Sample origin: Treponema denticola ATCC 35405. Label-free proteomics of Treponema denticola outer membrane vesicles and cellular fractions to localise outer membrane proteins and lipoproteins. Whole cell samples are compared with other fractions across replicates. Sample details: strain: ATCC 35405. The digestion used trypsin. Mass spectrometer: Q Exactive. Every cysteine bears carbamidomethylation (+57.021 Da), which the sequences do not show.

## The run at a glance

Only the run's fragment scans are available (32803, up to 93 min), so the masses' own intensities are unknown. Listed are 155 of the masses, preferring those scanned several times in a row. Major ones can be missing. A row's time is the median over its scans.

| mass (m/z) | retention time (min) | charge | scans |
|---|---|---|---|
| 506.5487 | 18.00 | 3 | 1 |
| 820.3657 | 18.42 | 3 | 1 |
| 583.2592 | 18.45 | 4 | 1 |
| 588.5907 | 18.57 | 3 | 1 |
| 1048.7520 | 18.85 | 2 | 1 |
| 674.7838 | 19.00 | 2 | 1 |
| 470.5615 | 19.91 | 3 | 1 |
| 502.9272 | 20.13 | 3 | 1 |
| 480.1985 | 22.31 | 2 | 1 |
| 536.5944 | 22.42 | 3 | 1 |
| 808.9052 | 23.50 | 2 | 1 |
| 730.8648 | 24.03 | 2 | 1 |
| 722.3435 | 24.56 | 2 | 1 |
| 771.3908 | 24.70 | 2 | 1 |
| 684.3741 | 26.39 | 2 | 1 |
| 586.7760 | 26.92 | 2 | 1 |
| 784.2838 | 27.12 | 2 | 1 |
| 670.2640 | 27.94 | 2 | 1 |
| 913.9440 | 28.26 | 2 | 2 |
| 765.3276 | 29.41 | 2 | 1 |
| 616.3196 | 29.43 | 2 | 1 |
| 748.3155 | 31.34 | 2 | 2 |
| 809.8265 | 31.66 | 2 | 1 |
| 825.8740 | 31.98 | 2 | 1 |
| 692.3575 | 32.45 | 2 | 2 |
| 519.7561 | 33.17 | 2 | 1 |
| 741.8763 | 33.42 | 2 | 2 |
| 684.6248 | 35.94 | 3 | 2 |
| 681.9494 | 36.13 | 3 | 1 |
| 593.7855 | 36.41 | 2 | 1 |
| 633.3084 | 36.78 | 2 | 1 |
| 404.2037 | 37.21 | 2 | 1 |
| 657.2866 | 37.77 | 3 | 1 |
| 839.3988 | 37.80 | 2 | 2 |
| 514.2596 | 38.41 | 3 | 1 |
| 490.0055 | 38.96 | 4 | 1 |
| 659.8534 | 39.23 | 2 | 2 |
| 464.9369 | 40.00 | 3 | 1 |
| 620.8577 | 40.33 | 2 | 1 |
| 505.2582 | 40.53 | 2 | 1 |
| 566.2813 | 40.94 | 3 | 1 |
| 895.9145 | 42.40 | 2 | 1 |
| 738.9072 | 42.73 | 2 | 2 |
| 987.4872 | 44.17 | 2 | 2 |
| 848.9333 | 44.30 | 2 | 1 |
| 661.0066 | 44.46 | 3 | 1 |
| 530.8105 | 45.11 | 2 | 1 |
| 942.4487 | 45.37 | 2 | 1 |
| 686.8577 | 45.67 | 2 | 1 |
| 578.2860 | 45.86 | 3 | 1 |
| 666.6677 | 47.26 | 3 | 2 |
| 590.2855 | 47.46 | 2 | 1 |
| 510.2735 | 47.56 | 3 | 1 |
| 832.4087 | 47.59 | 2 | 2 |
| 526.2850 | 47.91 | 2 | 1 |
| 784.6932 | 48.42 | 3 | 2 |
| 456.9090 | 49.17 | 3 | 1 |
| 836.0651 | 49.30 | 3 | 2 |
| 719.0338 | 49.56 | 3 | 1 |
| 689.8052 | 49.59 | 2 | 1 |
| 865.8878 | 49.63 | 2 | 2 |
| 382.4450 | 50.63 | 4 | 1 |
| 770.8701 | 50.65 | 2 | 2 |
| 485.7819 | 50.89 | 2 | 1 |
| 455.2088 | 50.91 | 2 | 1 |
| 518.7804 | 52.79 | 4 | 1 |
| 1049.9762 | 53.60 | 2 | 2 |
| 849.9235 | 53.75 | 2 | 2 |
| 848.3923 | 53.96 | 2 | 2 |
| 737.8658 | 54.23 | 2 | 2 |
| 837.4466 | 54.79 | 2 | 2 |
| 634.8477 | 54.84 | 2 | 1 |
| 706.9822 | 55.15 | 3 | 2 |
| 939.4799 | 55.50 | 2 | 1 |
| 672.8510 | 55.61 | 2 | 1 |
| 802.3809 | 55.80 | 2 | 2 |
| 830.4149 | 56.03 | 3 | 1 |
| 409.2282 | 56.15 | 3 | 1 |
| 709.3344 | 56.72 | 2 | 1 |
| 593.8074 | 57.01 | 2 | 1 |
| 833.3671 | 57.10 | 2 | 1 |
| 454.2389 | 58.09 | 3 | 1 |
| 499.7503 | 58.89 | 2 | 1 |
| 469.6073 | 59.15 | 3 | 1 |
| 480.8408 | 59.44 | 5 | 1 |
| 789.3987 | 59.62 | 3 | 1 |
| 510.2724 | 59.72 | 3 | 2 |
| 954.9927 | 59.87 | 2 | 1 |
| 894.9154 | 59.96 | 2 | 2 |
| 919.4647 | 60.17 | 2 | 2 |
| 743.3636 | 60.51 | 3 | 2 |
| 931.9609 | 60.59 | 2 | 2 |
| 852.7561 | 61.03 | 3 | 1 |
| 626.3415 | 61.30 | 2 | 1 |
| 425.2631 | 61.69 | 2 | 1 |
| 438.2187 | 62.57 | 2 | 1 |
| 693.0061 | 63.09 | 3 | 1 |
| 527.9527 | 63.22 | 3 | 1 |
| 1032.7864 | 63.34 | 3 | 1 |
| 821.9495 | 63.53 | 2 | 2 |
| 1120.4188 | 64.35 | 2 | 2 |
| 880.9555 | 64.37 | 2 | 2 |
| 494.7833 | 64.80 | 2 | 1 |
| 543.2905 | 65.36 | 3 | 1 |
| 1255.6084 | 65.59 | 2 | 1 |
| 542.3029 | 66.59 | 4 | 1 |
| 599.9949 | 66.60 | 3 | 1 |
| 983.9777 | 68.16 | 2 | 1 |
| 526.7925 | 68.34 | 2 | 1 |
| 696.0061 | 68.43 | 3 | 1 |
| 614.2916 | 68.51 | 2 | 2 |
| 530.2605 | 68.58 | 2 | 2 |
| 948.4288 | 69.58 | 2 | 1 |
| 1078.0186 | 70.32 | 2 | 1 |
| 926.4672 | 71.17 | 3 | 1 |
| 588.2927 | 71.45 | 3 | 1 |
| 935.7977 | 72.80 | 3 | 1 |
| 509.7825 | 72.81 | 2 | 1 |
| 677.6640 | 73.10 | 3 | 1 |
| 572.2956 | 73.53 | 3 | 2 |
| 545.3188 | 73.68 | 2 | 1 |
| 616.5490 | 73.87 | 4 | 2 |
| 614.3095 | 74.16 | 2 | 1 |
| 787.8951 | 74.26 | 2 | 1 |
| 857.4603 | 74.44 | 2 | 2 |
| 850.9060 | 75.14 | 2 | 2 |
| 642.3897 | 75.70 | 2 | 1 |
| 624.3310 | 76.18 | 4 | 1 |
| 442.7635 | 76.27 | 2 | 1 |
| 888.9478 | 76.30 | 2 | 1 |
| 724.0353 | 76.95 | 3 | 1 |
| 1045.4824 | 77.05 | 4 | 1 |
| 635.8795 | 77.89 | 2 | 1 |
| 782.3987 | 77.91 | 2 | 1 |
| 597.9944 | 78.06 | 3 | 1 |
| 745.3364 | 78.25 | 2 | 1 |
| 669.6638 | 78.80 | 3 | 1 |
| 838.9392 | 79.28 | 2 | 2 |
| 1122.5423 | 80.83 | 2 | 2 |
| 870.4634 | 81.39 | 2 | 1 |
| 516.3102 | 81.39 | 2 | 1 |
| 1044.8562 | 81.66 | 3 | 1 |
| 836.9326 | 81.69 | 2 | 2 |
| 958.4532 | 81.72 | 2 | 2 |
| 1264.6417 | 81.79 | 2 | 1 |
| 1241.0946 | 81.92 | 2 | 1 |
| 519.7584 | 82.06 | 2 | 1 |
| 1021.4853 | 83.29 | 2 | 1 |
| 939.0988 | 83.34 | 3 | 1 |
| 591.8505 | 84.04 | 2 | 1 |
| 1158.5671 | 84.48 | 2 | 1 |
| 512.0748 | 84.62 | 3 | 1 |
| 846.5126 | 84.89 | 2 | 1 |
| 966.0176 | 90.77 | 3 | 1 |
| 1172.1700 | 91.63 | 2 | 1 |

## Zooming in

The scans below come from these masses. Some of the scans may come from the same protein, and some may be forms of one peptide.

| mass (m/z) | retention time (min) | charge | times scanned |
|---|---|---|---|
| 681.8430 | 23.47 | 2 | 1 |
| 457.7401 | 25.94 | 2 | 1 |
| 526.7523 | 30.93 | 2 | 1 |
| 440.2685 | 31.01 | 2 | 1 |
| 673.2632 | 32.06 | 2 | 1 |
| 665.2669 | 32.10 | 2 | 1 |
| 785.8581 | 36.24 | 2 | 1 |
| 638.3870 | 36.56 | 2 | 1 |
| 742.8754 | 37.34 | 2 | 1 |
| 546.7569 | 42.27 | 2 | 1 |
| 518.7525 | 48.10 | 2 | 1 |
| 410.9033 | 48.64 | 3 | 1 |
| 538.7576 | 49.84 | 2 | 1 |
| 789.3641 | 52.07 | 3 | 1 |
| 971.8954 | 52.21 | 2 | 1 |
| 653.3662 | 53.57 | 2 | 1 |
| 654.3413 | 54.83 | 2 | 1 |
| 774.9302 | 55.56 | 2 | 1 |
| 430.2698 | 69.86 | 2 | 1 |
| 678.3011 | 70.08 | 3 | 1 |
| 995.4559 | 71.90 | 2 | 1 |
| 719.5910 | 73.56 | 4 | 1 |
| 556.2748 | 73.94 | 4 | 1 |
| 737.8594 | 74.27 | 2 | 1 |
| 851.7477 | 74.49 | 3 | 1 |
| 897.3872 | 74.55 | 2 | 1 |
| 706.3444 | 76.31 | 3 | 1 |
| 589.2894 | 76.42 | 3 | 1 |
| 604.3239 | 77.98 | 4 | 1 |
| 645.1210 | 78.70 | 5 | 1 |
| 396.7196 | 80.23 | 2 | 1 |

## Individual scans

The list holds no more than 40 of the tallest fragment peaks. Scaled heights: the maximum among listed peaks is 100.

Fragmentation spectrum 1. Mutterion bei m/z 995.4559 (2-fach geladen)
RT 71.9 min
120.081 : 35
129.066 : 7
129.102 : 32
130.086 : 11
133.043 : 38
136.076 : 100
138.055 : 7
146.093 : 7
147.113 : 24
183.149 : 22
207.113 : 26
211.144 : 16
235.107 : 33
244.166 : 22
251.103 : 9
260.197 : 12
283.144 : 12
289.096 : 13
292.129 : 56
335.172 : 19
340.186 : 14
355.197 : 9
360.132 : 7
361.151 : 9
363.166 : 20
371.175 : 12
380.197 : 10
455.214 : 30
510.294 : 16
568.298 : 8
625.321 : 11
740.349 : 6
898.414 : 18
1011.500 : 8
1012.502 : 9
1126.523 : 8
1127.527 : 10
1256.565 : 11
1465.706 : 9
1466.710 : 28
What each peak is:
* 147.113 = y1 +K
* 260.197 = y2 +I
* 510.294 = y4 +SY
* 625.321 = y5 +D
* 740.349 = y6 +D
* 898.414 = y8 +SA
* 1011.500 = y9 +I
* 1126.523 = y10 +D
* 1465.706 = y13 +PLE
* 235.107 = b2 +YA
* 292.129 = b3 +G
* 363.166 = b4 +A
* 129.102 = y1-H2O
* 130.086 = y1-NH3
* 207.113 = a2
* 335.172 = a4
* 129.066 = int AG
* 183.149 = int PL-CO
* 211.144 = int PL
* 251.103 = int SY
* 289.096 = int GAC
* 340.186 = int PLE
* 360.132 = int AGAC
* 371.175 = int CPL
* 455.214 = int PLED
* 568.298 = int PLEDI
* 133.043 = Imm-C(cam)
* 136.076 = Imm-Y
* 1012.502 = y9 M+1
* 1127.527 = y10 M+1
* 1466.710 = y13 M+1
Rank 1: YAGACPLEDISADDSYIK as its M+2 isotope [99%]

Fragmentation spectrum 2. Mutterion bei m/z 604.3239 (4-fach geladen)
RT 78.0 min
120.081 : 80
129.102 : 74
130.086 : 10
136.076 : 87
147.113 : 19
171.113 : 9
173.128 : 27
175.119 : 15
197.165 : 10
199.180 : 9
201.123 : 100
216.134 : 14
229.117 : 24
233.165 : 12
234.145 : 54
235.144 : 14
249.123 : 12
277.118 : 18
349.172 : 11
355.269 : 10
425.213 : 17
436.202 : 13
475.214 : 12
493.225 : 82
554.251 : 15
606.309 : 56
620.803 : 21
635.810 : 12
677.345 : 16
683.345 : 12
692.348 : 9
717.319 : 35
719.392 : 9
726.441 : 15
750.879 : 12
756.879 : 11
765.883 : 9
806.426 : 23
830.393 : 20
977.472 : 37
What each peak is:
* 147.113 = y1 +K
* 234.145 = y2 +S
* 349.172 = y3 +D
* 436.202 = y4 +S
* 493.225 = y5 +G
* 606.309 = y6 +L
* 719.392 = y7 +I
* 806.426 = y8 +S
* 355.269 = b3 +KLI
* 726.441 = b6 +EEL
* 129.102 = y1-H2O
* 130.086 = y1-NH3
* 216.134 = y2-H2O
* 475.214 = y5-H2O
* 171.113 = int LG
* 173.128 = int LS-CO
* 201.123 = int LS
* 249.123 = int EF-CO
* 277.118 = int EF
* 120.081 = Imm-F
* 136.076 = Imm-Y
Rank 1: KLIEELSKEFEYVSILGSDSK [99%]

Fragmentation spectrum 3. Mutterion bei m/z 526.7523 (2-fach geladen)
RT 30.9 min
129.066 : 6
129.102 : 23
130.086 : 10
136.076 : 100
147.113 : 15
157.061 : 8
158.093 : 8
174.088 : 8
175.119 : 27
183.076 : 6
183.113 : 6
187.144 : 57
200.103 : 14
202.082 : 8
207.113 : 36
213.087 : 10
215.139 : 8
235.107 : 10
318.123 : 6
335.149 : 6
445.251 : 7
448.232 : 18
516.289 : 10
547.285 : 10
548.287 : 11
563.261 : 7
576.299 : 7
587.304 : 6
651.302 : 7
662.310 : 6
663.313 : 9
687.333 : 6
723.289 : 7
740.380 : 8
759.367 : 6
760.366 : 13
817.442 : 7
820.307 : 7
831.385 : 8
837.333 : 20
What each peak is:
* 147.113 = y1 +K
* 651.302 = y5
* 202.082 = b2 +NS
* 129.102 = y1-H2O
* 130.086 = y1-NH3
* 587.304 = y5-CH4SO
* 174.088 = a2
Rank 1: NSSLDEM[Oxidation]IK [90%]
Probably mixed in: TLNCDICR (2+, m/z 526.24): y1 175.119, b2 215.139, y2 335.149, y3 448.232, y4 563.261, y5 723.289, y6 837.333

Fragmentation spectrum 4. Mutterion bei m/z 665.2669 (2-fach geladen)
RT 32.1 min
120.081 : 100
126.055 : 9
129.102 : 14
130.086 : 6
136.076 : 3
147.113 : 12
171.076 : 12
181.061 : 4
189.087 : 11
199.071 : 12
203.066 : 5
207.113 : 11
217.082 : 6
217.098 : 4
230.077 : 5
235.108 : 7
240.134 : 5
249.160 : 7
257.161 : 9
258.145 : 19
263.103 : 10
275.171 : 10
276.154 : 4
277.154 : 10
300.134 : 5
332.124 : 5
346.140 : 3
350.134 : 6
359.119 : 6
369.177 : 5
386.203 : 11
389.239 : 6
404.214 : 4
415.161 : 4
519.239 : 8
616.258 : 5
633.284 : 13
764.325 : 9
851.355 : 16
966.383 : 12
What each peak is:
* 147.113 = y1 +K
* 275.171 = y2 +Q
* 404.214 = y3 +E
* 519.239 = y4 +D
* 633.284 = y5 +N
* 764.325 = y6 +M
* 851.355 = y7 +S
* 966.383 = y8 +D
* 217.082 = b2 +ES
* 129.102 = y1-H2O
* 130.086 = y1-NH3
* 257.161 = y2-H2O
* 258.145 = y2-NH3
* 386.203 = y3-H2O
* 616.258 = y5-NH3
* 199.071 = b2-H2O
* 346.140 = b3-H2O
* 189.087 = a2
* 203.066 = int DS
* 207.113 = int SF-CO
* 217.098 = int SF-H2O
* 230.077 = int ND
* 235.108 = int SF
* 263.103 = int FD
* 332.124 = int SFD-H2O
* 350.134 = int SFD
* 359.119 = int NDE
* 120.081 = Imm-F
Rank 1: ESFDSMNDEQK [99%]

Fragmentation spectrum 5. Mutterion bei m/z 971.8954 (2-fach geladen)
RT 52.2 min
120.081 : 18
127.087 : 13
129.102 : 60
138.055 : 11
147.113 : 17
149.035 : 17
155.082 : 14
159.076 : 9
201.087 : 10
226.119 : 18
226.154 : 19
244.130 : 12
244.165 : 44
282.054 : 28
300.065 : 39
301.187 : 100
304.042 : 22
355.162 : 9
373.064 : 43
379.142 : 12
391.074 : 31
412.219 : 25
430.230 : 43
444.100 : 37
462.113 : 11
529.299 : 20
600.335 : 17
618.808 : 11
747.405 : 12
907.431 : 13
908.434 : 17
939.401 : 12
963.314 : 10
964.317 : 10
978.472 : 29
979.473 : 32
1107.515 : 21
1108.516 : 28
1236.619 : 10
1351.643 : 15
What each peak is: no assignments
Rank 1: no peptide assigned

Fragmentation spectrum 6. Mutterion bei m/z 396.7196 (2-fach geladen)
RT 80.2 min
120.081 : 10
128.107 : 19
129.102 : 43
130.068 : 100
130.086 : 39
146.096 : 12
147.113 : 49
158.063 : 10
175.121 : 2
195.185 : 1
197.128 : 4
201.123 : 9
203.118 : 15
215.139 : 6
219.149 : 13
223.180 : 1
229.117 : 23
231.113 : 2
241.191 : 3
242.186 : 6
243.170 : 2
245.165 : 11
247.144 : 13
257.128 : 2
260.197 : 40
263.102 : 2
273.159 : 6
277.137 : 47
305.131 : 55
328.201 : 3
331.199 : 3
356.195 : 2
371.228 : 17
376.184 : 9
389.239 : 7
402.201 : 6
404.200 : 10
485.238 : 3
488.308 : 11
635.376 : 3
What each peak is: no assignments
Rank 1: unidentified

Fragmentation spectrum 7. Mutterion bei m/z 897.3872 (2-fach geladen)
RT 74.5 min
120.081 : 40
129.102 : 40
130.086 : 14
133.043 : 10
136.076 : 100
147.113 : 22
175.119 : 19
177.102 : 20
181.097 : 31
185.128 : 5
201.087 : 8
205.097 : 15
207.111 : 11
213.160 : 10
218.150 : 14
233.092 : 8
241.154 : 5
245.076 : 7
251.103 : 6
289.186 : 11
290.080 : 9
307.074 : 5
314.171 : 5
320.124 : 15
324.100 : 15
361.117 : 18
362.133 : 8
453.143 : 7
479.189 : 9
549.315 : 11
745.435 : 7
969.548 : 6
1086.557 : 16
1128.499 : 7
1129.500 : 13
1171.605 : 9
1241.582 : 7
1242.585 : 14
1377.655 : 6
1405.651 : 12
What each peak is:
* 175.119 = y1 +R
* 549.315 = y4 +FQV
* 205.097 = b2 +GF
* 320.124 = b3 +D
* 1086.557 = y9-CH4SO
* 177.102 = a2
* 120.081 = Imm-F
* 133.043 = Imm-C(cam)
* 136.076 = Imm-Y
Rank 1: GFDYCPEM[Oxidation]IDFQVR as its M+1 isotope [45%]

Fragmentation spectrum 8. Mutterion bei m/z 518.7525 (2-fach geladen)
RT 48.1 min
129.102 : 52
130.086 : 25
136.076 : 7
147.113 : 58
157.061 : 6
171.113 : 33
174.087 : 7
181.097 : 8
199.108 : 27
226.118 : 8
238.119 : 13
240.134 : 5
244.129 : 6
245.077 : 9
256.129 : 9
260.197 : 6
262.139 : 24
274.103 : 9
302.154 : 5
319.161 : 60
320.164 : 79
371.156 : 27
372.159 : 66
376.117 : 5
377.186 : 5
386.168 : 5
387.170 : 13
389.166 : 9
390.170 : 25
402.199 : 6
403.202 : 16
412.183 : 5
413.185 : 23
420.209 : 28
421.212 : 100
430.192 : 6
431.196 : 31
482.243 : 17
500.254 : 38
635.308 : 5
What each peak is:
* 147.113 = y1 +K
* 260.197 = y2 +I
* 635.308 = y5 +DEM
* 402.199 = b4
* 129.102 = y1-H2O
* 130.086 = y1-NH3
* 174.087 = a2
Rank 1: NSSLDEMIK [90%]

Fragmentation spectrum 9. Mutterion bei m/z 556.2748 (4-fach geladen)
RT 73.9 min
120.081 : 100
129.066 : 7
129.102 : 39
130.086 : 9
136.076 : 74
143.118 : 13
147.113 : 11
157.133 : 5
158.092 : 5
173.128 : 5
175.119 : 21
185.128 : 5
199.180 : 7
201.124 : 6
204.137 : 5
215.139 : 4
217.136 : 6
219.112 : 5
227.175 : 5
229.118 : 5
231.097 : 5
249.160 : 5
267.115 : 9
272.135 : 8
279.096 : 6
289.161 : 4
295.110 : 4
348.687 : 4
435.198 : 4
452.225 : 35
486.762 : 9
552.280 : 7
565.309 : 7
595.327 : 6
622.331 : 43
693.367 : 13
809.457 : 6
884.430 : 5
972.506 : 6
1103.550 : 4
What each peak is:
* 175.119 = y1 +R
* 289.161 = y2 +N
* 452.225 = y3 +Y
* 565.309 = y4 +I
* 622.331 = y5 +G
* 693.367 = y6 +A
* 595.327 = b5
* 348.687 = b6^2 +T
* 809.457 = b7 +I
* 972.506 = b8 +Y
* 486.762 = b8^2
* 1103.550 = b9 +M
* 552.280 = b9^2
* 158.092 = y1-NH3
* 272.135 = y2-NH3
* 435.198 = y3-NH3
* 129.066 = int AG
* 201.124 = int DL-CO
* 215.139 = int LT
* 219.112 = int FA
* 229.118 = int DL
* 267.115 = int YM-CO
* 279.096 = int YD
* 295.110 = int YM
* 120.081 = Imm-F
* 136.076 = Imm-Y
Rank 1: KDLTHTIYMYDFAGIYNR as its M+1 isotope [99%]

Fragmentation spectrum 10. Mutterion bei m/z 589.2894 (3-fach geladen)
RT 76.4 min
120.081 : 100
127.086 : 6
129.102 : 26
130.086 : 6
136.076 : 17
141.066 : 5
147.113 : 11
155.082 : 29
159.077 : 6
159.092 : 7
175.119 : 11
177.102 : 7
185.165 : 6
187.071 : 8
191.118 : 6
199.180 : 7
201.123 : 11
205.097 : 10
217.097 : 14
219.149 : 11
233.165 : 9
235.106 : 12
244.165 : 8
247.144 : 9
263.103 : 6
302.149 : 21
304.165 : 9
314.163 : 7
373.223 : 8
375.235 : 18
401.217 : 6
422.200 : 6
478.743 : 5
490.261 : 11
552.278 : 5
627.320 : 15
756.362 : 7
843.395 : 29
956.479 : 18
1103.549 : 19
What each peak is:
* 175.119 = y1 +R
* 375.235 = y3 +LS
* 490.261 = y4 +D
* 627.320 = y5 +H
* 314.163 = y5^2
* 756.362 = y6 +E
* 843.395 = y7 +S
* 422.200 = y7^2
* 956.479 = y8 +L
* 478.743 = y8^2
* 1103.549 = y9 +F
* 552.278 = y9^2
* 263.103 = b2 +FD
* 235.106 = a2
* 127.086 = int PG-CO
* 155.082 = int PG
* 177.102 = int GF-CO
* 201.123 = int LS
* 205.097 = int GF
* 219.149 = int FV-CO
* 247.144 = int FV
* 302.149 = int PGF
* 304.165 = int GFV
* 401.217 = int PGFV
* 120.081 = Imm-F
Rank 1: FDPGFVFLSEHDLSR [99%]

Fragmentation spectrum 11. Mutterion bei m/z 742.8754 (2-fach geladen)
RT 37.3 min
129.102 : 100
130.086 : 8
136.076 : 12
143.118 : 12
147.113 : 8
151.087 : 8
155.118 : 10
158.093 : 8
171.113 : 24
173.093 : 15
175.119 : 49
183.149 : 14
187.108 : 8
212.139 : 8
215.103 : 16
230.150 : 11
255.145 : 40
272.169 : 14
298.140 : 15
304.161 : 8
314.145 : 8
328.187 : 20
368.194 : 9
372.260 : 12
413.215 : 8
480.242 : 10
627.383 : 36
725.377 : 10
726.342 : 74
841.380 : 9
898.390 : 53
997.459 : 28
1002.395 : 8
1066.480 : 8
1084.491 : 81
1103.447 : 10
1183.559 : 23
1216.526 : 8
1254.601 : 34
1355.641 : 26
What each peak is:
* 175.119 = y1 +R
* 304.161 = y2 +E
* 726.342 = y6
* 898.390 = y8 +GD
* 997.459 = y9 +V
* 1084.491 = y10 +S
* 1183.559 = y11 +V
* 1254.601 = y12 +A
* 1355.641 = y13 +T
* 230.150 = b2 +KT
* 158.093 = y1-NH3
* 1066.480 = y10-H2O
* 212.139 = b2-H2O
* 143.118 = int AV-CO
* 171.113 = int AV
* 173.093 = int TA
* 187.108 = int VS
Rank 1: KTAVSVGDSFSTER as its M+1 isotope [99%]

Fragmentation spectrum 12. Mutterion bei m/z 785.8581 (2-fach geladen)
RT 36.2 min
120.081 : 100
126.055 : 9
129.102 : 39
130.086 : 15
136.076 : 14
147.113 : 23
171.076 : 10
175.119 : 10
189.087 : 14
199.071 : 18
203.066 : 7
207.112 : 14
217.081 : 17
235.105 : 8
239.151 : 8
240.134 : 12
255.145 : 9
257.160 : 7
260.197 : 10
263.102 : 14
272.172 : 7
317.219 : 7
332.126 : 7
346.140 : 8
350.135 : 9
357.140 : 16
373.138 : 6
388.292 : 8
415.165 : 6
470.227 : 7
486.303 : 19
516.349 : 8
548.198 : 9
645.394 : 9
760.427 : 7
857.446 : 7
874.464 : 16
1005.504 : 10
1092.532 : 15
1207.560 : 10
Against scan 4, this peptide measures about 241.18 Da heavier. Shared peaks include that scan's b2 and y1. Moved by the same mass: scan 4's y2 to 516.349 (y4 here), y3 to 645.394 (y5 here), y4 to 760.427 (y6 here), y5 to 874.464 (y7 here), y6 to 1005.504 (y8 here).
What each peak is:
* 147.113 = y1 +K
* 260.197 = y2 +I
* 388.292 = y3 +K
* 516.349 = y4 +Q
* 645.394 = y5 +E
* 760.427 = y6 +D
* 874.464 = y7 +N
* 1005.504 = y8 +M
* 1092.532 = y9 +S
* 1207.560 = y10 +D
* 217.081 = b2 +ES
* 129.102 = y1-H2O
* 130.086 = y1-NH3
* 857.446 = y7-NH3
* 199.071 = b2-H2O
* 346.140 = b3-H2O
* 548.198 = b5-H2O
* 189.087 = a2
* 203.066 = int DS
* 257.160 = int QK
* 263.102 = int FD
* 332.126 = int SFD-H2O
* 350.135 = int SFD
* 373.138 = int DEQ
* 120.081 = Imm-F
Rank 1: ESFDSMNDEQKIK [99%]

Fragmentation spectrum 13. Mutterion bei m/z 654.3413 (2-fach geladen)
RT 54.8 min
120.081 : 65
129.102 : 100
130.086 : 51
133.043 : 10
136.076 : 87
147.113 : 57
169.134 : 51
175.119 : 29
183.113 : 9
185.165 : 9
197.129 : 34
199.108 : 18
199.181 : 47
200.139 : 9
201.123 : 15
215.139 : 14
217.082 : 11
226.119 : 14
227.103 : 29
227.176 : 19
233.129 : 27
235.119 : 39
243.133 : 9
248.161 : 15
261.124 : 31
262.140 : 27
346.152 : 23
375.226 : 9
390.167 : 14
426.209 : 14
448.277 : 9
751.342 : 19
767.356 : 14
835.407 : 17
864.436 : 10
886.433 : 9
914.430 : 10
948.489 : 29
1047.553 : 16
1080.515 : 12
What each peak is:
* 147.113 = y1 +K
* 248.161 = y2 +T
* 448.277 = y4 +SL
* 835.407 = y7 +EEE
* 948.489 = y8 +I
* 1047.553 = y9 +V
* 261.124 = b2 +YP
* 129.102 = y1-H2O
* 130.086 = y1-NH3
* 233.129 = a2
* 136.076 = Imm-Y
Rank 1: YPVIEEESLTK [99%]

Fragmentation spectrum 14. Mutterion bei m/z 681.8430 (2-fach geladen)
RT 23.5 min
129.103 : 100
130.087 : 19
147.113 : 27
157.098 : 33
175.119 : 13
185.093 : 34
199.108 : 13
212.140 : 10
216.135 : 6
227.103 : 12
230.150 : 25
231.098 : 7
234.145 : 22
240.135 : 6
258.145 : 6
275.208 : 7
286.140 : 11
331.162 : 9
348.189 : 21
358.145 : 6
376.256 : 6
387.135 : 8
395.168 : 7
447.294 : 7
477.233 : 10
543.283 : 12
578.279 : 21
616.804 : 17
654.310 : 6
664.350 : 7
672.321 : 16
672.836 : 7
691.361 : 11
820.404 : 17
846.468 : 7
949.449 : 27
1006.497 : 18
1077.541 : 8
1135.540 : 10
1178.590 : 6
What each peak is:
* 147.113 = y1 +K
* 234.145 = y2 +S
* 348.189 = y3 +N
* 477.233 = y4 +E
* 578.279 = y5 +T
* 691.361 = y6 +I
* 820.404 = y7 +E
* 949.449 = y8 +E
* 1077.541 = y9 +K
* 1178.590 = y10 +T
* 185.093 = b2 +[Delta:H(2)C(2)]-SA
* 286.140 = b3 +T
* 543.283 = b5 +KE
* 672.321 = b6 +E
* 129.103 = y1-H2O
* 130.087 = y1-NH3
* 216.135 = y2-H2O
* 331.162 = y3-NH3
* 616.804 = y11-NH3^2
* 654.310 = b6-H2O
* 157.098 = a2
* 258.145 = a3
* 672.836 = precursor-H2O^2
* 212.140 = int TK-H2O
* 230.150 = int TK
* 231.098 = int TE
Rank 1: [Delta:H(2)C(2)]-SATKEEITENSK [90%]

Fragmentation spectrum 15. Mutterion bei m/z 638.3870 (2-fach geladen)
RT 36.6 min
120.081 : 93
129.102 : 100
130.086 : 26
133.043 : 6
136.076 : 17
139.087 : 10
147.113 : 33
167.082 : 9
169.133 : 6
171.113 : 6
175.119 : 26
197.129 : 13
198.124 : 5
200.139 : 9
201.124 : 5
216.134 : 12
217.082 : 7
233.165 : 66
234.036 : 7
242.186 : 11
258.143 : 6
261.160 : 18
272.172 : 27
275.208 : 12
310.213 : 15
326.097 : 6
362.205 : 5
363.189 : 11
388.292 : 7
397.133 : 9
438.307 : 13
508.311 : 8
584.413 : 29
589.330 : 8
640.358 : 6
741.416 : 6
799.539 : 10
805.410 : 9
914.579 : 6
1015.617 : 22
What each peak is:
* 147.113 = y1 +K
* 275.208 = y2 +K
* 388.292 = y3 +L
* 584.413 = y5 +PV
* 799.539 = y7 +SK
* 1015.617 = y9 +TD
* 508.311 = y9^2
* 261.160 = b2 +FL
* 362.205 = b3 +T
* 129.102 = y1-H2O
* 130.086 = y1-NH3
* 233.165 = a2
* 169.133 = int PV-CO
* 197.129 = int PV
* 198.124 = int SK-H2O
* 216.134 = int SK
* 217.082 = int TD
* 242.186 = int LK
* 310.213 = int PVL
* 438.307 = int KPVL
* 120.081 = Imm-F
Rank 1: FLTDSKPVLKK [99%]

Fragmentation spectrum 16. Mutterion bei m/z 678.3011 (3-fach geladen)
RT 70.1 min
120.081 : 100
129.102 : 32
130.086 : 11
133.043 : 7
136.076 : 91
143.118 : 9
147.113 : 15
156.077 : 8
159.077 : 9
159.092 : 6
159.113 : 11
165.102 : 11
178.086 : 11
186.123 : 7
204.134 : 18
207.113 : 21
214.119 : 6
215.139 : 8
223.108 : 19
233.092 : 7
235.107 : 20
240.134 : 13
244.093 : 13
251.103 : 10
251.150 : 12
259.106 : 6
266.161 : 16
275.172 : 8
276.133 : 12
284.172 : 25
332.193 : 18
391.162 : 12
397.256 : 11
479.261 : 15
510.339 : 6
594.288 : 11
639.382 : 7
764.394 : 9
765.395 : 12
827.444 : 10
What each peak is:
* 147.113 = y1 +K
* 284.172 = y2 +H
* 397.256 = y3 +L
* 510.339 = y4 +I
* 639.382 = y5 +E
* 827.444 = y7 +GM
* 251.103 = b2 +YS
* 129.102 = y1-H2O
* 130.086 = y1-NH3
* 266.161 = y2-H2O
* 233.092 = b2-H2O
* 223.108 = a2
* 207.113 = int SF-CO
* 235.107 = int SF
* 244.093 = int QD
* 251.150 = int LH
* 259.106 = int SGN
* 276.133 = int FQ
* 391.162 = int FQD
* 120.081 = Imm-F
* 133.043 = Imm-C(cam)
* 136.076 = Imm-Y
Rank 1: YSFQDFSGNCGMEILHK [90%]

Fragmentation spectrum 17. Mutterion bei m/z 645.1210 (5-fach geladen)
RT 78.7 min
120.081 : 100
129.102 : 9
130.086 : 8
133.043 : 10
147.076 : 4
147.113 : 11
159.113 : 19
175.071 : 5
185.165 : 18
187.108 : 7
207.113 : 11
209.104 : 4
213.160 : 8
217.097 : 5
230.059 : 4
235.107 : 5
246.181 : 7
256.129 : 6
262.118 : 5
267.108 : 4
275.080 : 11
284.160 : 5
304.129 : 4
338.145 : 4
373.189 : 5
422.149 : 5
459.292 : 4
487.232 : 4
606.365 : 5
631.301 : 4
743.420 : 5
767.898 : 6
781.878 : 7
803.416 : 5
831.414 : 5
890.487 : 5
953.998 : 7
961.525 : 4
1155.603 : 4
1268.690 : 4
What each peak is: no assignments
Rank 1: no confident match

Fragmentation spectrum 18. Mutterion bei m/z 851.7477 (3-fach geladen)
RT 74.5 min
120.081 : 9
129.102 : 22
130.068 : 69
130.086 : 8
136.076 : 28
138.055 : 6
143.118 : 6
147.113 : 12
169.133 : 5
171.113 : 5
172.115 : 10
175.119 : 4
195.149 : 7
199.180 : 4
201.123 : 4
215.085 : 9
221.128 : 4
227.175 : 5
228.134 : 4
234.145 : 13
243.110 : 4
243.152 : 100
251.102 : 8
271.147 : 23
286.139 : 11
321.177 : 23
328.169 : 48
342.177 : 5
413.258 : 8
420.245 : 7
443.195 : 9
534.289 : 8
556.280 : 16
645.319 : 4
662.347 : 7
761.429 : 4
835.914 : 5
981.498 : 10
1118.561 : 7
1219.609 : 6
What each peak is: no assignments
Rank 1: no confident match

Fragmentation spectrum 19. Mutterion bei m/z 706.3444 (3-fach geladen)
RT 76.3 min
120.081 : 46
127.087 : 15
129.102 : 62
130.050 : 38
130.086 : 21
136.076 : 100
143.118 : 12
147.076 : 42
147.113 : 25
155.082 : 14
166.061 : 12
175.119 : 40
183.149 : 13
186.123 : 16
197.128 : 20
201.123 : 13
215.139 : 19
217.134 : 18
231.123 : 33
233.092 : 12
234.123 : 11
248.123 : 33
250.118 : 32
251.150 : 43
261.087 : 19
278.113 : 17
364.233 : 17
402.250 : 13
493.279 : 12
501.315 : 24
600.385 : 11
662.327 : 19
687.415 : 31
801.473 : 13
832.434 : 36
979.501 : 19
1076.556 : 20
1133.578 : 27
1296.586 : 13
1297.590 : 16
What each peak is: no assignments
Rank 1: none found

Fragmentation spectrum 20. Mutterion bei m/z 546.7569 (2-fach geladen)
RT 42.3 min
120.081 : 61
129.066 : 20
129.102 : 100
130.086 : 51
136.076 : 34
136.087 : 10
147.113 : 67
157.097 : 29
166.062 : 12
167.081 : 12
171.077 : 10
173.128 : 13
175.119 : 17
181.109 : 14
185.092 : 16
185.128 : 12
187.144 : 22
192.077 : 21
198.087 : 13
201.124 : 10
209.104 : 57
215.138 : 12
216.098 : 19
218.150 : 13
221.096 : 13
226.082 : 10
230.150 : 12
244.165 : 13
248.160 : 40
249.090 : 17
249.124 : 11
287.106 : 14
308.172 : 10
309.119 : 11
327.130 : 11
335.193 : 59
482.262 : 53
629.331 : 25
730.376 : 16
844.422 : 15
What each peak is:
* 147.113 = y1 +K
* 248.160 = y2 +T
* 335.193 = y3 +S
* 482.262 = y4 +F
* 629.331 = y5 +F
* 730.376 = y6 +T
* 844.422 = y7 +N
* 249.090 = b2 +M[Oxidation]T
* 129.102 = y1-H2O
* 130.086 = y1-NH3
* 230.150 = y2-H2O
* 185.092 = b2-CH4SO
* 221.096 = a2
* 198.087 = int TN-H2O
* 216.098 = int TN
* 249.124 = int TF
* 120.081 = Imm-F
Rank 1: M[Oxidation]TNTFFSTK [99%]

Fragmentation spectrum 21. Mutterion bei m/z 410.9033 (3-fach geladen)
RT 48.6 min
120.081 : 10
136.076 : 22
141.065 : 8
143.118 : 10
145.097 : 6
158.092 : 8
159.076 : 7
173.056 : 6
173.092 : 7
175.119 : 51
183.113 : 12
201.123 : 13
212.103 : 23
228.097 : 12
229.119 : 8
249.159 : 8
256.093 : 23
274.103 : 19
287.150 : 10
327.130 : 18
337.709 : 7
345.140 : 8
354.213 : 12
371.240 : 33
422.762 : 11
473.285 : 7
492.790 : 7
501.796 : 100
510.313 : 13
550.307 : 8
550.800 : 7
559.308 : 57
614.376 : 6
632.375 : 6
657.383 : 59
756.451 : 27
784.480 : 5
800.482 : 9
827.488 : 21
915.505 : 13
What each peak is:
* 175.119 = y1 +R
* 371.240 = y3 +PV
* 337.709 = y5^2 +FR
* 422.762 = y7^2 +AV
* 473.285 = y8^2 +T
* 501.796 = y9^2 +G
* 559.308 = y10^2 +D
* 229.119 = b2 +ID
* 158.092 = y1-NH3
* 354.213 = y3-NH3
* 510.313 = y4-NH3
* 657.383 = y5-NH3
* 756.451 = y6-NH3
* 827.488 = y7-NH3
* 492.790 = y9-H2O^2
* 550.307 = y10-H2O^2
* 550.800 = y10-NH3^2
* 201.123 = a2
* 141.065 = int GT-H2O
* 145.097 = int TA-CO
* 159.076 = int GT
* 173.056 = int DG
* 173.092 = int TA
* 256.093 = int DGT-H2O
* 274.103 = int DGT
* 345.140 = int DGTA
* 120.081 = Imm-F
Rank 1: IDGTAVFRPVR [99%]

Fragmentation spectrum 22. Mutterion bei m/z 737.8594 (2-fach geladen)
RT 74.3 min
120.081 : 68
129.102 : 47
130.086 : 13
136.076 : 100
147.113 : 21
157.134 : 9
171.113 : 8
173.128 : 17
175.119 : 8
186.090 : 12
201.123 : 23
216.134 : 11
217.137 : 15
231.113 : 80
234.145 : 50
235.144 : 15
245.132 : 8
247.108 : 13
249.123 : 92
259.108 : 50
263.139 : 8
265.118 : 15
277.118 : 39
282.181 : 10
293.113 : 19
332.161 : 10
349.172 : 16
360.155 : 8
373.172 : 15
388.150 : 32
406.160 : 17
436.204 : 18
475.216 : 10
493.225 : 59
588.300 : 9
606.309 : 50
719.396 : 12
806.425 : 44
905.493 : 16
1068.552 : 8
What each peak is:
* 147.113 = y1 +K
* 234.145 = y2 +S
* 349.172 = y3 +D
* 436.204 = y4 +S
* 493.225 = y5 +G
* 606.309 = y6 +L
* 719.396 = y7 +I
* 806.425 = y8 +S
* 905.493 = y9 +V
* 1068.552 = y10 +Y
* 277.118 = b2 +EF
* 406.160 = b3 +E
* 129.102 = y1-H2O
* 130.086 = y1-NH3
* 216.134 = y2-H2O
* 475.216 = y5-H2O
* 588.300 = y6-H2O
* 259.108 = b2-H2O
* 388.150 = b3-H2O
* 249.123 = a2
* 171.113 = int LG
* 173.128 = int SI-CO
* 201.123 = int SI
* 235.144 = int YV-CO
* 263.139 = int YV
* 265.118 = int EY-CO
* 293.113 = int EY
* 373.172 = int LGSD
* 120.081 = Imm-F
* 136.076 = Imm-Y
Rank 1: EFEYVSILGSDSK as its M+1 isotope [99%]

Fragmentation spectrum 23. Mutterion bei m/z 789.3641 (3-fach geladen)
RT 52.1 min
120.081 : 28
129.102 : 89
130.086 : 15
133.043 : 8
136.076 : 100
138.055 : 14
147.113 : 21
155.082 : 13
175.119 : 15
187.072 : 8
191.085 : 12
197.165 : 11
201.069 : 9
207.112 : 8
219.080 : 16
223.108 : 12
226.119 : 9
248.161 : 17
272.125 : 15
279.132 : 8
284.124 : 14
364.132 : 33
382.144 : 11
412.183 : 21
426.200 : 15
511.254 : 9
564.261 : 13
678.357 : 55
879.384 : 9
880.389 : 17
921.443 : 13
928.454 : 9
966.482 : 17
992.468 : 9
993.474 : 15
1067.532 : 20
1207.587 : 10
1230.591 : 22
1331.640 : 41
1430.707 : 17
What each peak is: no assignments
Rank 1: no peptide assigned

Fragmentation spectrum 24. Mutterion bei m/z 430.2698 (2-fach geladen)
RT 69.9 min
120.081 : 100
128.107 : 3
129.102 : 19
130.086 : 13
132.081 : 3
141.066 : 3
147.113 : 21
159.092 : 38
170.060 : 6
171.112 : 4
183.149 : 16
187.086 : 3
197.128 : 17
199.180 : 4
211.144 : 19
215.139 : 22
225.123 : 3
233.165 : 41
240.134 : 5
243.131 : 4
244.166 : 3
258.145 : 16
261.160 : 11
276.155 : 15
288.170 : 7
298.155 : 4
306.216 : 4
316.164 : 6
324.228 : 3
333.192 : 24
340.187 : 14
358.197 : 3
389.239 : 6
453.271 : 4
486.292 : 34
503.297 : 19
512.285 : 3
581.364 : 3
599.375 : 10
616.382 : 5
What each peak is:
* 147.113 = y1 +K
* 276.155 = y2 +E
* 389.239 = y3 +L
* 486.292 = y4 +P
* 599.375 = y5 +L
* 261.160 = b2 +FL
* 129.102 = y1-H2O
* 130.086 = y1-NH3
* 258.145 = y2-H2O
* 581.364 = y5-H2O
* 233.165 = a2
* 183.149 = int LP-CO
* 211.144 = int LP
* 324.228 = int LLP
* 340.187 = int PLE
* 453.271 = int LPLE
* 120.081 = Imm-F
Rank 1: FLLPLEK [99%]

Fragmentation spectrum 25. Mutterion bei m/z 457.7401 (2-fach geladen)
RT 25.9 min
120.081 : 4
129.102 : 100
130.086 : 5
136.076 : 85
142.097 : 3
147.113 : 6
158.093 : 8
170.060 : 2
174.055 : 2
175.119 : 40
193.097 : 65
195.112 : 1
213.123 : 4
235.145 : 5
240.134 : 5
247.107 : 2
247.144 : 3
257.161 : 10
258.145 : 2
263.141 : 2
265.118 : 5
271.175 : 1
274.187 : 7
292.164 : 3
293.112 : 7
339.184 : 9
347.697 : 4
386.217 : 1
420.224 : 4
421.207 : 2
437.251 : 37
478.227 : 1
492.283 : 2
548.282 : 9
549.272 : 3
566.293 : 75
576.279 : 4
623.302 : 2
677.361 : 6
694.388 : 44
What each peak is:
* 175.119 = y1 +R
* 274.187 = y2 +V
* 437.251 = y3 +Y
* 566.293 = y4 +E
* 694.388 = y5 +K
* 347.697 = y5^2
* 478.227 = b4
* 158.093 = y1-NH3
* 257.161 = y2-NH3
* 420.224 = y3-NH3
* 548.282 = y4-H2O
* 549.272 = y4-NH3
* 677.361 = y5-NH3
* 339.184 = y5-NH3^2
* 193.097 = a2
* 235.145 = int YV-CO
* 240.134 = int KE-H2O
* 258.145 = int KE
* 263.141 = int YV
* 265.118 = int EY-CO
* 292.164 = int YK
* 293.112 = int EY
* 421.207 = int YKE
* 136.076 = Imm-Y
Rank 1: GYKEYVR [99%]

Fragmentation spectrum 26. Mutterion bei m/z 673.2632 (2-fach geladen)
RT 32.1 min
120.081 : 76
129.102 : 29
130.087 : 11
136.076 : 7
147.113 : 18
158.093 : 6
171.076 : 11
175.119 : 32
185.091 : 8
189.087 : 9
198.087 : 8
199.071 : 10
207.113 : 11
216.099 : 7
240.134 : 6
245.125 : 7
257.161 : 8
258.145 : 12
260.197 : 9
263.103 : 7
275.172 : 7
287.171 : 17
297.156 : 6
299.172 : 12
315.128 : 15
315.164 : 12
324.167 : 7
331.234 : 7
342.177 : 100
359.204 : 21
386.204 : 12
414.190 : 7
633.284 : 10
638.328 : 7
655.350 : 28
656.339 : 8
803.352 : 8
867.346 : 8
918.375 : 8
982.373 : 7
Against scan 4, this peptide measures about 15.99 Da heavier. The peaks in common include scan 4's y1, y2 and y5. Shifted by that mass: scan 4's y7 to 867.346, y8 to 982.373.
What each peak is:
* 147.113 = y1 +K
* 275.172 = y2 +Q
* 633.284 = y5 +NDE
* 867.346 = y7 +SM[Oxidation]
* 982.373 = y8 +D
* 129.102 = y1-H2O
* 130.087 = y1-NH3
* 257.161 = y2-H2O
* 258.145 = y2-NH3
* 386.204 = y3-H2O
* 803.352 = y7-CH4SO
* 918.375 = y8-CH4SO
* 199.071 = b2-H2O
* 189.087 = a2
* 120.081 = Imm-F
Rank 1: ESFDSM[Oxidation]NDEQK [99%]

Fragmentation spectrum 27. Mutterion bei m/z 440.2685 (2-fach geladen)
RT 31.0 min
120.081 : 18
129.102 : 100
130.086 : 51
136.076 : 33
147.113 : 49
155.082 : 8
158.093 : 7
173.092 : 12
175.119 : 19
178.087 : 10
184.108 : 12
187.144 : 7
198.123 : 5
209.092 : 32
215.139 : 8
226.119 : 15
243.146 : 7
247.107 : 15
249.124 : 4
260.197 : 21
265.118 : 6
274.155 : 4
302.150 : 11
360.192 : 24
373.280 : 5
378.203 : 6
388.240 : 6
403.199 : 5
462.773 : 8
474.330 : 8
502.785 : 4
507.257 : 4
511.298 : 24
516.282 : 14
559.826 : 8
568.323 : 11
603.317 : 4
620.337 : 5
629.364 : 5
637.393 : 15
What each peak is:
* 147.113 = y1 +K
* 260.197 = y2 +I
* 373.280 = y3 +L
* 474.330 = y4 +T
* 637.393 = y5 +Y
* 243.146 = b2 +NK
* 507.257 = b4 +YT
* 620.337 = b5 +L
* 129.102 = y1-H2O
* 130.086 = y1-NH3
* 226.119 = b2-NH3
* 603.317 = b5-NH3
* 360.192 = int YTL-H2O
* 378.203 = int YTL
* 136.076 = Imm-Y
Rank 1: NKYTLIK [99%]

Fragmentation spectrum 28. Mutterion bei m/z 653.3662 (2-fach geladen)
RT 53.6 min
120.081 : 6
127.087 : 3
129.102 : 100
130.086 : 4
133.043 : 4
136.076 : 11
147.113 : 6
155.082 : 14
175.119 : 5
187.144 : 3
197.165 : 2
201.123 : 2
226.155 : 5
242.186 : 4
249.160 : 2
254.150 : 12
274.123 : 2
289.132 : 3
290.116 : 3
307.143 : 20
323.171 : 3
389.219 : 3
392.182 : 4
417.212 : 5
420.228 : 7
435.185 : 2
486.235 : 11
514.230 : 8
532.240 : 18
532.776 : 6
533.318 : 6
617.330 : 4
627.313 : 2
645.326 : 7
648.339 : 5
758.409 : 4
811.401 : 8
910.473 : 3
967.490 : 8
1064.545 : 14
What each peak is:
* 147.113 = y1 +K
* 307.143 = y2 +C
* 420.228 = y3 +I
* 648.339 = y5 +DI
* 811.401 = y6 +Y
* 910.473 = y7 +V
* 967.490 = y8 +G
* 1064.545 = y9 +P
* 532.776 = y9^2
* 242.186 = b2 +IK
* 129.102 = y1-H2O
* 130.086 = y1-NH3
* 289.132 = y2-H2O
* 290.116 = y2-NH3
* 254.150 = int PGV
* 392.182 = int YDI
* 417.212 = int PGVY
* 435.185 = int GVYD
* 532.240 = int PGVYD
* 645.326 = int PGVYDI
* 133.043 = Imm-C(cam)
* 136.076 = Imm-Y
Rank 1: IKPGVYDIICK [99%]

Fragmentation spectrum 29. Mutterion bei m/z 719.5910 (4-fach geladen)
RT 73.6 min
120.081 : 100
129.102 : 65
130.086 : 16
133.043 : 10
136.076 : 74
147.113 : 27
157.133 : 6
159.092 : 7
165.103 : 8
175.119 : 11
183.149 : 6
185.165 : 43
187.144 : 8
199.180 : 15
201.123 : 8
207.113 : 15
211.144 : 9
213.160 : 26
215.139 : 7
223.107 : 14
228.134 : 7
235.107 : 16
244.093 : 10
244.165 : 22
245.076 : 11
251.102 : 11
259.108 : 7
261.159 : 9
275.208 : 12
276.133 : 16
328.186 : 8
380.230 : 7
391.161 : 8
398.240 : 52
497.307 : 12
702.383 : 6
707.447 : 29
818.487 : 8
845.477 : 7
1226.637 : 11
What each peak is:
* 147.113 = y1 +K
* 275.208 = y2 +K
* 845.477 = y7
* 251.102 = b2 +YS
* 129.102 = y1-H2O
* 130.086 = y1-NH3
* 223.107 = a2
* 391.161 = int FQD
* 120.081 = Imm-F
* 133.043 = Imm-C(cam)
* 136.076 = Imm-Y
Rank 1: YSFQDFSGNCGM[Oxidation]EILHKVEDNIKK [60%]

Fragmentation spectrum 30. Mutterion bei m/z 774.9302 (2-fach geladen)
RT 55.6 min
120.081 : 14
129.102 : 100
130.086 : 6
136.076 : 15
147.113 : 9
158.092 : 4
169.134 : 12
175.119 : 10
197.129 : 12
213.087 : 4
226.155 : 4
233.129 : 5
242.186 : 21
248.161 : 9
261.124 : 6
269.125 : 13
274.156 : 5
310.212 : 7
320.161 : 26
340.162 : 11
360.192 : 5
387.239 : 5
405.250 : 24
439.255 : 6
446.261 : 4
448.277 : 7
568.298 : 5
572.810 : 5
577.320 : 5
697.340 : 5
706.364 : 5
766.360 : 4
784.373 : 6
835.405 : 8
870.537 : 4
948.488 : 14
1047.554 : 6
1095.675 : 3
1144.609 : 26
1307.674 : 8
Compared with scan 13, the neutral mass is about 241.18 Da heavier. Recurring here: that scan's y1, y2, y4, y7, y8 and y9.
What each peak is:
* 147.113 = y1 +K
* 248.161 = y2 +T
* 448.277 = y4 +SL
* 577.320 = y5 +E
* 706.364 = y6 +E
* 835.405 = y7 +E
* 948.488 = y8 +I
* 1047.554 = y9 +V
* 1144.609 = y10 +P
* 572.810 = y10^2
* 1307.674 = y11 +Y
* 242.186 = b2 +IK
* 405.250 = b3 +Y
* 129.102 = y1-H2O
* 130.086 = y1-NH3
* 387.239 = b3-H2O
* 310.212 = int PVI
* 360.192 = int YPV
* 439.255 = int PVIE
* 568.298 = int PVIEE
* 697.340 = int PVIEEE
* 136.076 = Imm-Y
Rank 1: IKYPVIEEESLTK [99%]

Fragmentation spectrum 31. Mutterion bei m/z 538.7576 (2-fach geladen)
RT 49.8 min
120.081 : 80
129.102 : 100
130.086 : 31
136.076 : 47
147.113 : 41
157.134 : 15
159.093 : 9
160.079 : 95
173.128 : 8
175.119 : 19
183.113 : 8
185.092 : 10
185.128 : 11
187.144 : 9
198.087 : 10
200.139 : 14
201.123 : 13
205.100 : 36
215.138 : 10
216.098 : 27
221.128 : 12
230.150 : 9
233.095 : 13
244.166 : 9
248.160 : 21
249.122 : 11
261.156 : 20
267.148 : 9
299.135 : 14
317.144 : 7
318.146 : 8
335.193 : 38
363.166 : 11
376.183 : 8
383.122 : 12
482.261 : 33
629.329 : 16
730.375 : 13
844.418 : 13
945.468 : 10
Against scan 20, this peptide measures about 16.00 Da lighter. Recurring here: scan 20's y1, y2, y3, y4, y5, y6 and y7. Shifted by that mass: that scan's b2 to 233.095.
What each peak is:
* 147.113 = y1 +K
* 248.160 = y2 +T
* 335.193 = y3 +S
* 482.261 = y4 +F
* 629.329 = y5 +F
* 730.375 = y6 +T
* 844.418 = y7 +N
* 945.468 = y8 +T
* 233.095 = b2 +MT
* 129.102 = y1-H2O
* 130.086 = y1-NH3
* 230.150 = y2-H2O
* 205.100 = a2
* 198.087 = int TN-H2O
* 216.098 = int TN
* 221.128 = int TF-CO
* 249.122 = int TF
* 299.135 = int TNT-H2O
* 317.144 = int TNT
* 363.166 = int NTF
* 120.081 = Imm-F
Rank 1: MTNTFFSTK [99%]

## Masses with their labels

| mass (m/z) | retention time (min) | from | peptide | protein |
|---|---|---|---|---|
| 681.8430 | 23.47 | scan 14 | [Delta:H(2)C(2)]-SATKEEITENSK | Membrane protein, putative (Q73RB5) |
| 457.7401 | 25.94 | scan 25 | GYKEYVR | Modulator of DNA gyrase family protein (Q73N47) |
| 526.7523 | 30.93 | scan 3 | NSSLDEM[Oxidation]IK | Modulator of DNA gyrase family protein (Q73N47) |
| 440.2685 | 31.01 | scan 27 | NKYTLIK | Membrane protein, putative (Q73RB5) |
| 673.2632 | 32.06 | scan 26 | ESFDSM[Oxidation]NDEQK | Modulator of DNA gyrase family protein (Q73N47) |
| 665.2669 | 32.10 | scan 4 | ESFDSMNDEQK | Modulator of DNA gyrase family protein (Q73N47) |
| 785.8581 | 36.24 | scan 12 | ESFDSMNDEQKIK | Modulator of DNA gyrase family protein (Q73N47) |
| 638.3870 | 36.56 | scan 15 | FLTDSKPVLKK | Modulator of DNA gyrase family protein (Q73N47) |
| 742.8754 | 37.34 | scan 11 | KTAVSVGDSFSTER as its M+1 isotope | Modulator of DNA gyrase family protein (Q73N47) |
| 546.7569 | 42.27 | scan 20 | M[Oxidation]TNTFFSTK | Modulator of DNA gyrase family protein (Q73N47) |
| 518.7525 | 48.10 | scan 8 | NSSLDEMIK | Modulator of DNA gyrase family protein (Q73N47) |
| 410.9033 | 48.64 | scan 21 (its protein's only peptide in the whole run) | IDGTAVFRPVR | Outer membrane protein beta-barrel domain-containing protein (Q73RS1) (rests on one peptide) |
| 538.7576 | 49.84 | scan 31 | MTNTFFSTK | Modulator of DNA gyrase family protein (Q73N47) |
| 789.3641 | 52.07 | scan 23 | not assigned | - |
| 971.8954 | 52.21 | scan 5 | not assigned | - |
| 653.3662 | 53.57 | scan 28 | IKPGVYDIICK | Modulator of DNA gyrase family protein (Q73N47) |
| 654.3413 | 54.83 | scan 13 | YPVIEEESLTK | Modulator of DNA gyrase family protein (Q73N47) |
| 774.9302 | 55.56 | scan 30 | IKYPVIEEESLTK | Modulator of DNA gyrase family protein (Q73N47) |
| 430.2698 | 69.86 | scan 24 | FLLPLEK | Glycosyl transferase, group 2 family protein (Q73LE7) |
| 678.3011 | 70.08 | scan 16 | YSFQDFSGNCGMEILHK | Modulator of DNA gyrase family protein (Q73N47) |
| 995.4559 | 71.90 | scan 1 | YAGACPLEDISADDSYIK as its M+2 isotope | Glycosyl transferase, group 2 family protein (Q73LE7) |
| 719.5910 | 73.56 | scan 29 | YSFQDFSGNCGM[Oxidation]EILHKVEDNIKK (uncertain) | Modulator of DNA gyrase family protein (Q73N47), if the peptide is right |
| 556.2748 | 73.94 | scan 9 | KDLTHTIYMYDFAGIYNR as its M+1 isotope | Glycosyl transferase, group 2 family protein (Q73LE7) |
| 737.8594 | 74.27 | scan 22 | EFEYVSILGSDSK as its M+1 isotope | Modulator of DNA gyrase family protein (Q73N47) |
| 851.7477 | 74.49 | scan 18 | not assigned | - |
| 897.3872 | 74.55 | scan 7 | GFDYCPEM[Oxidation]IDFQVR as its M+1 isotope (only a guess) | Modulator of DNA gyrase family protein (Q73N47), if the peptide is right |
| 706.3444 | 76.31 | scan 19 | not assigned | - |
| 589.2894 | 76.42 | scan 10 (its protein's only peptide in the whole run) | FDPGFVFLSEHDLSR | YkgJ family cysteine cluster protein (Q73MG8) (rests on one peptide) |
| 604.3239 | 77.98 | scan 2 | KLIEELSKEFEYVSILGSDSK | Modulator of DNA gyrase family protein (Q73N47) |
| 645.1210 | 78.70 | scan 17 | not assigned | - |
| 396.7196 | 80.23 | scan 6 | not assigned | - |

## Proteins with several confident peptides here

- Scans 1, 9 and 24: 3 peptides of Glycosyl transferase, group 2 family protein (TDE_1918, Q73LE7). These scans cover residues 81-87, 170-187 and 231-248 of its 317 residues.
- Scans 2, 3, 4, 8, 11, 12, 13, 15, 16, 20, 22, 25, 26, 28, 30 and 31: 13 peptides of Modulator of DNA gyrase family protein (TDE_1309, Q73N47). These scans cover residues 8-38, 46-59, 107-119, 127-139, 201-217, 238-248, 358-375 and 454-460 of its 475 residues. Scans 7 and 29 may belong here too.
- Scans 14 and 27: 2 peptides of Membrane protein, putative (TDE_0176, Q73RB5). These scans cover residues 92-103 and 304-310 of its 332 residues.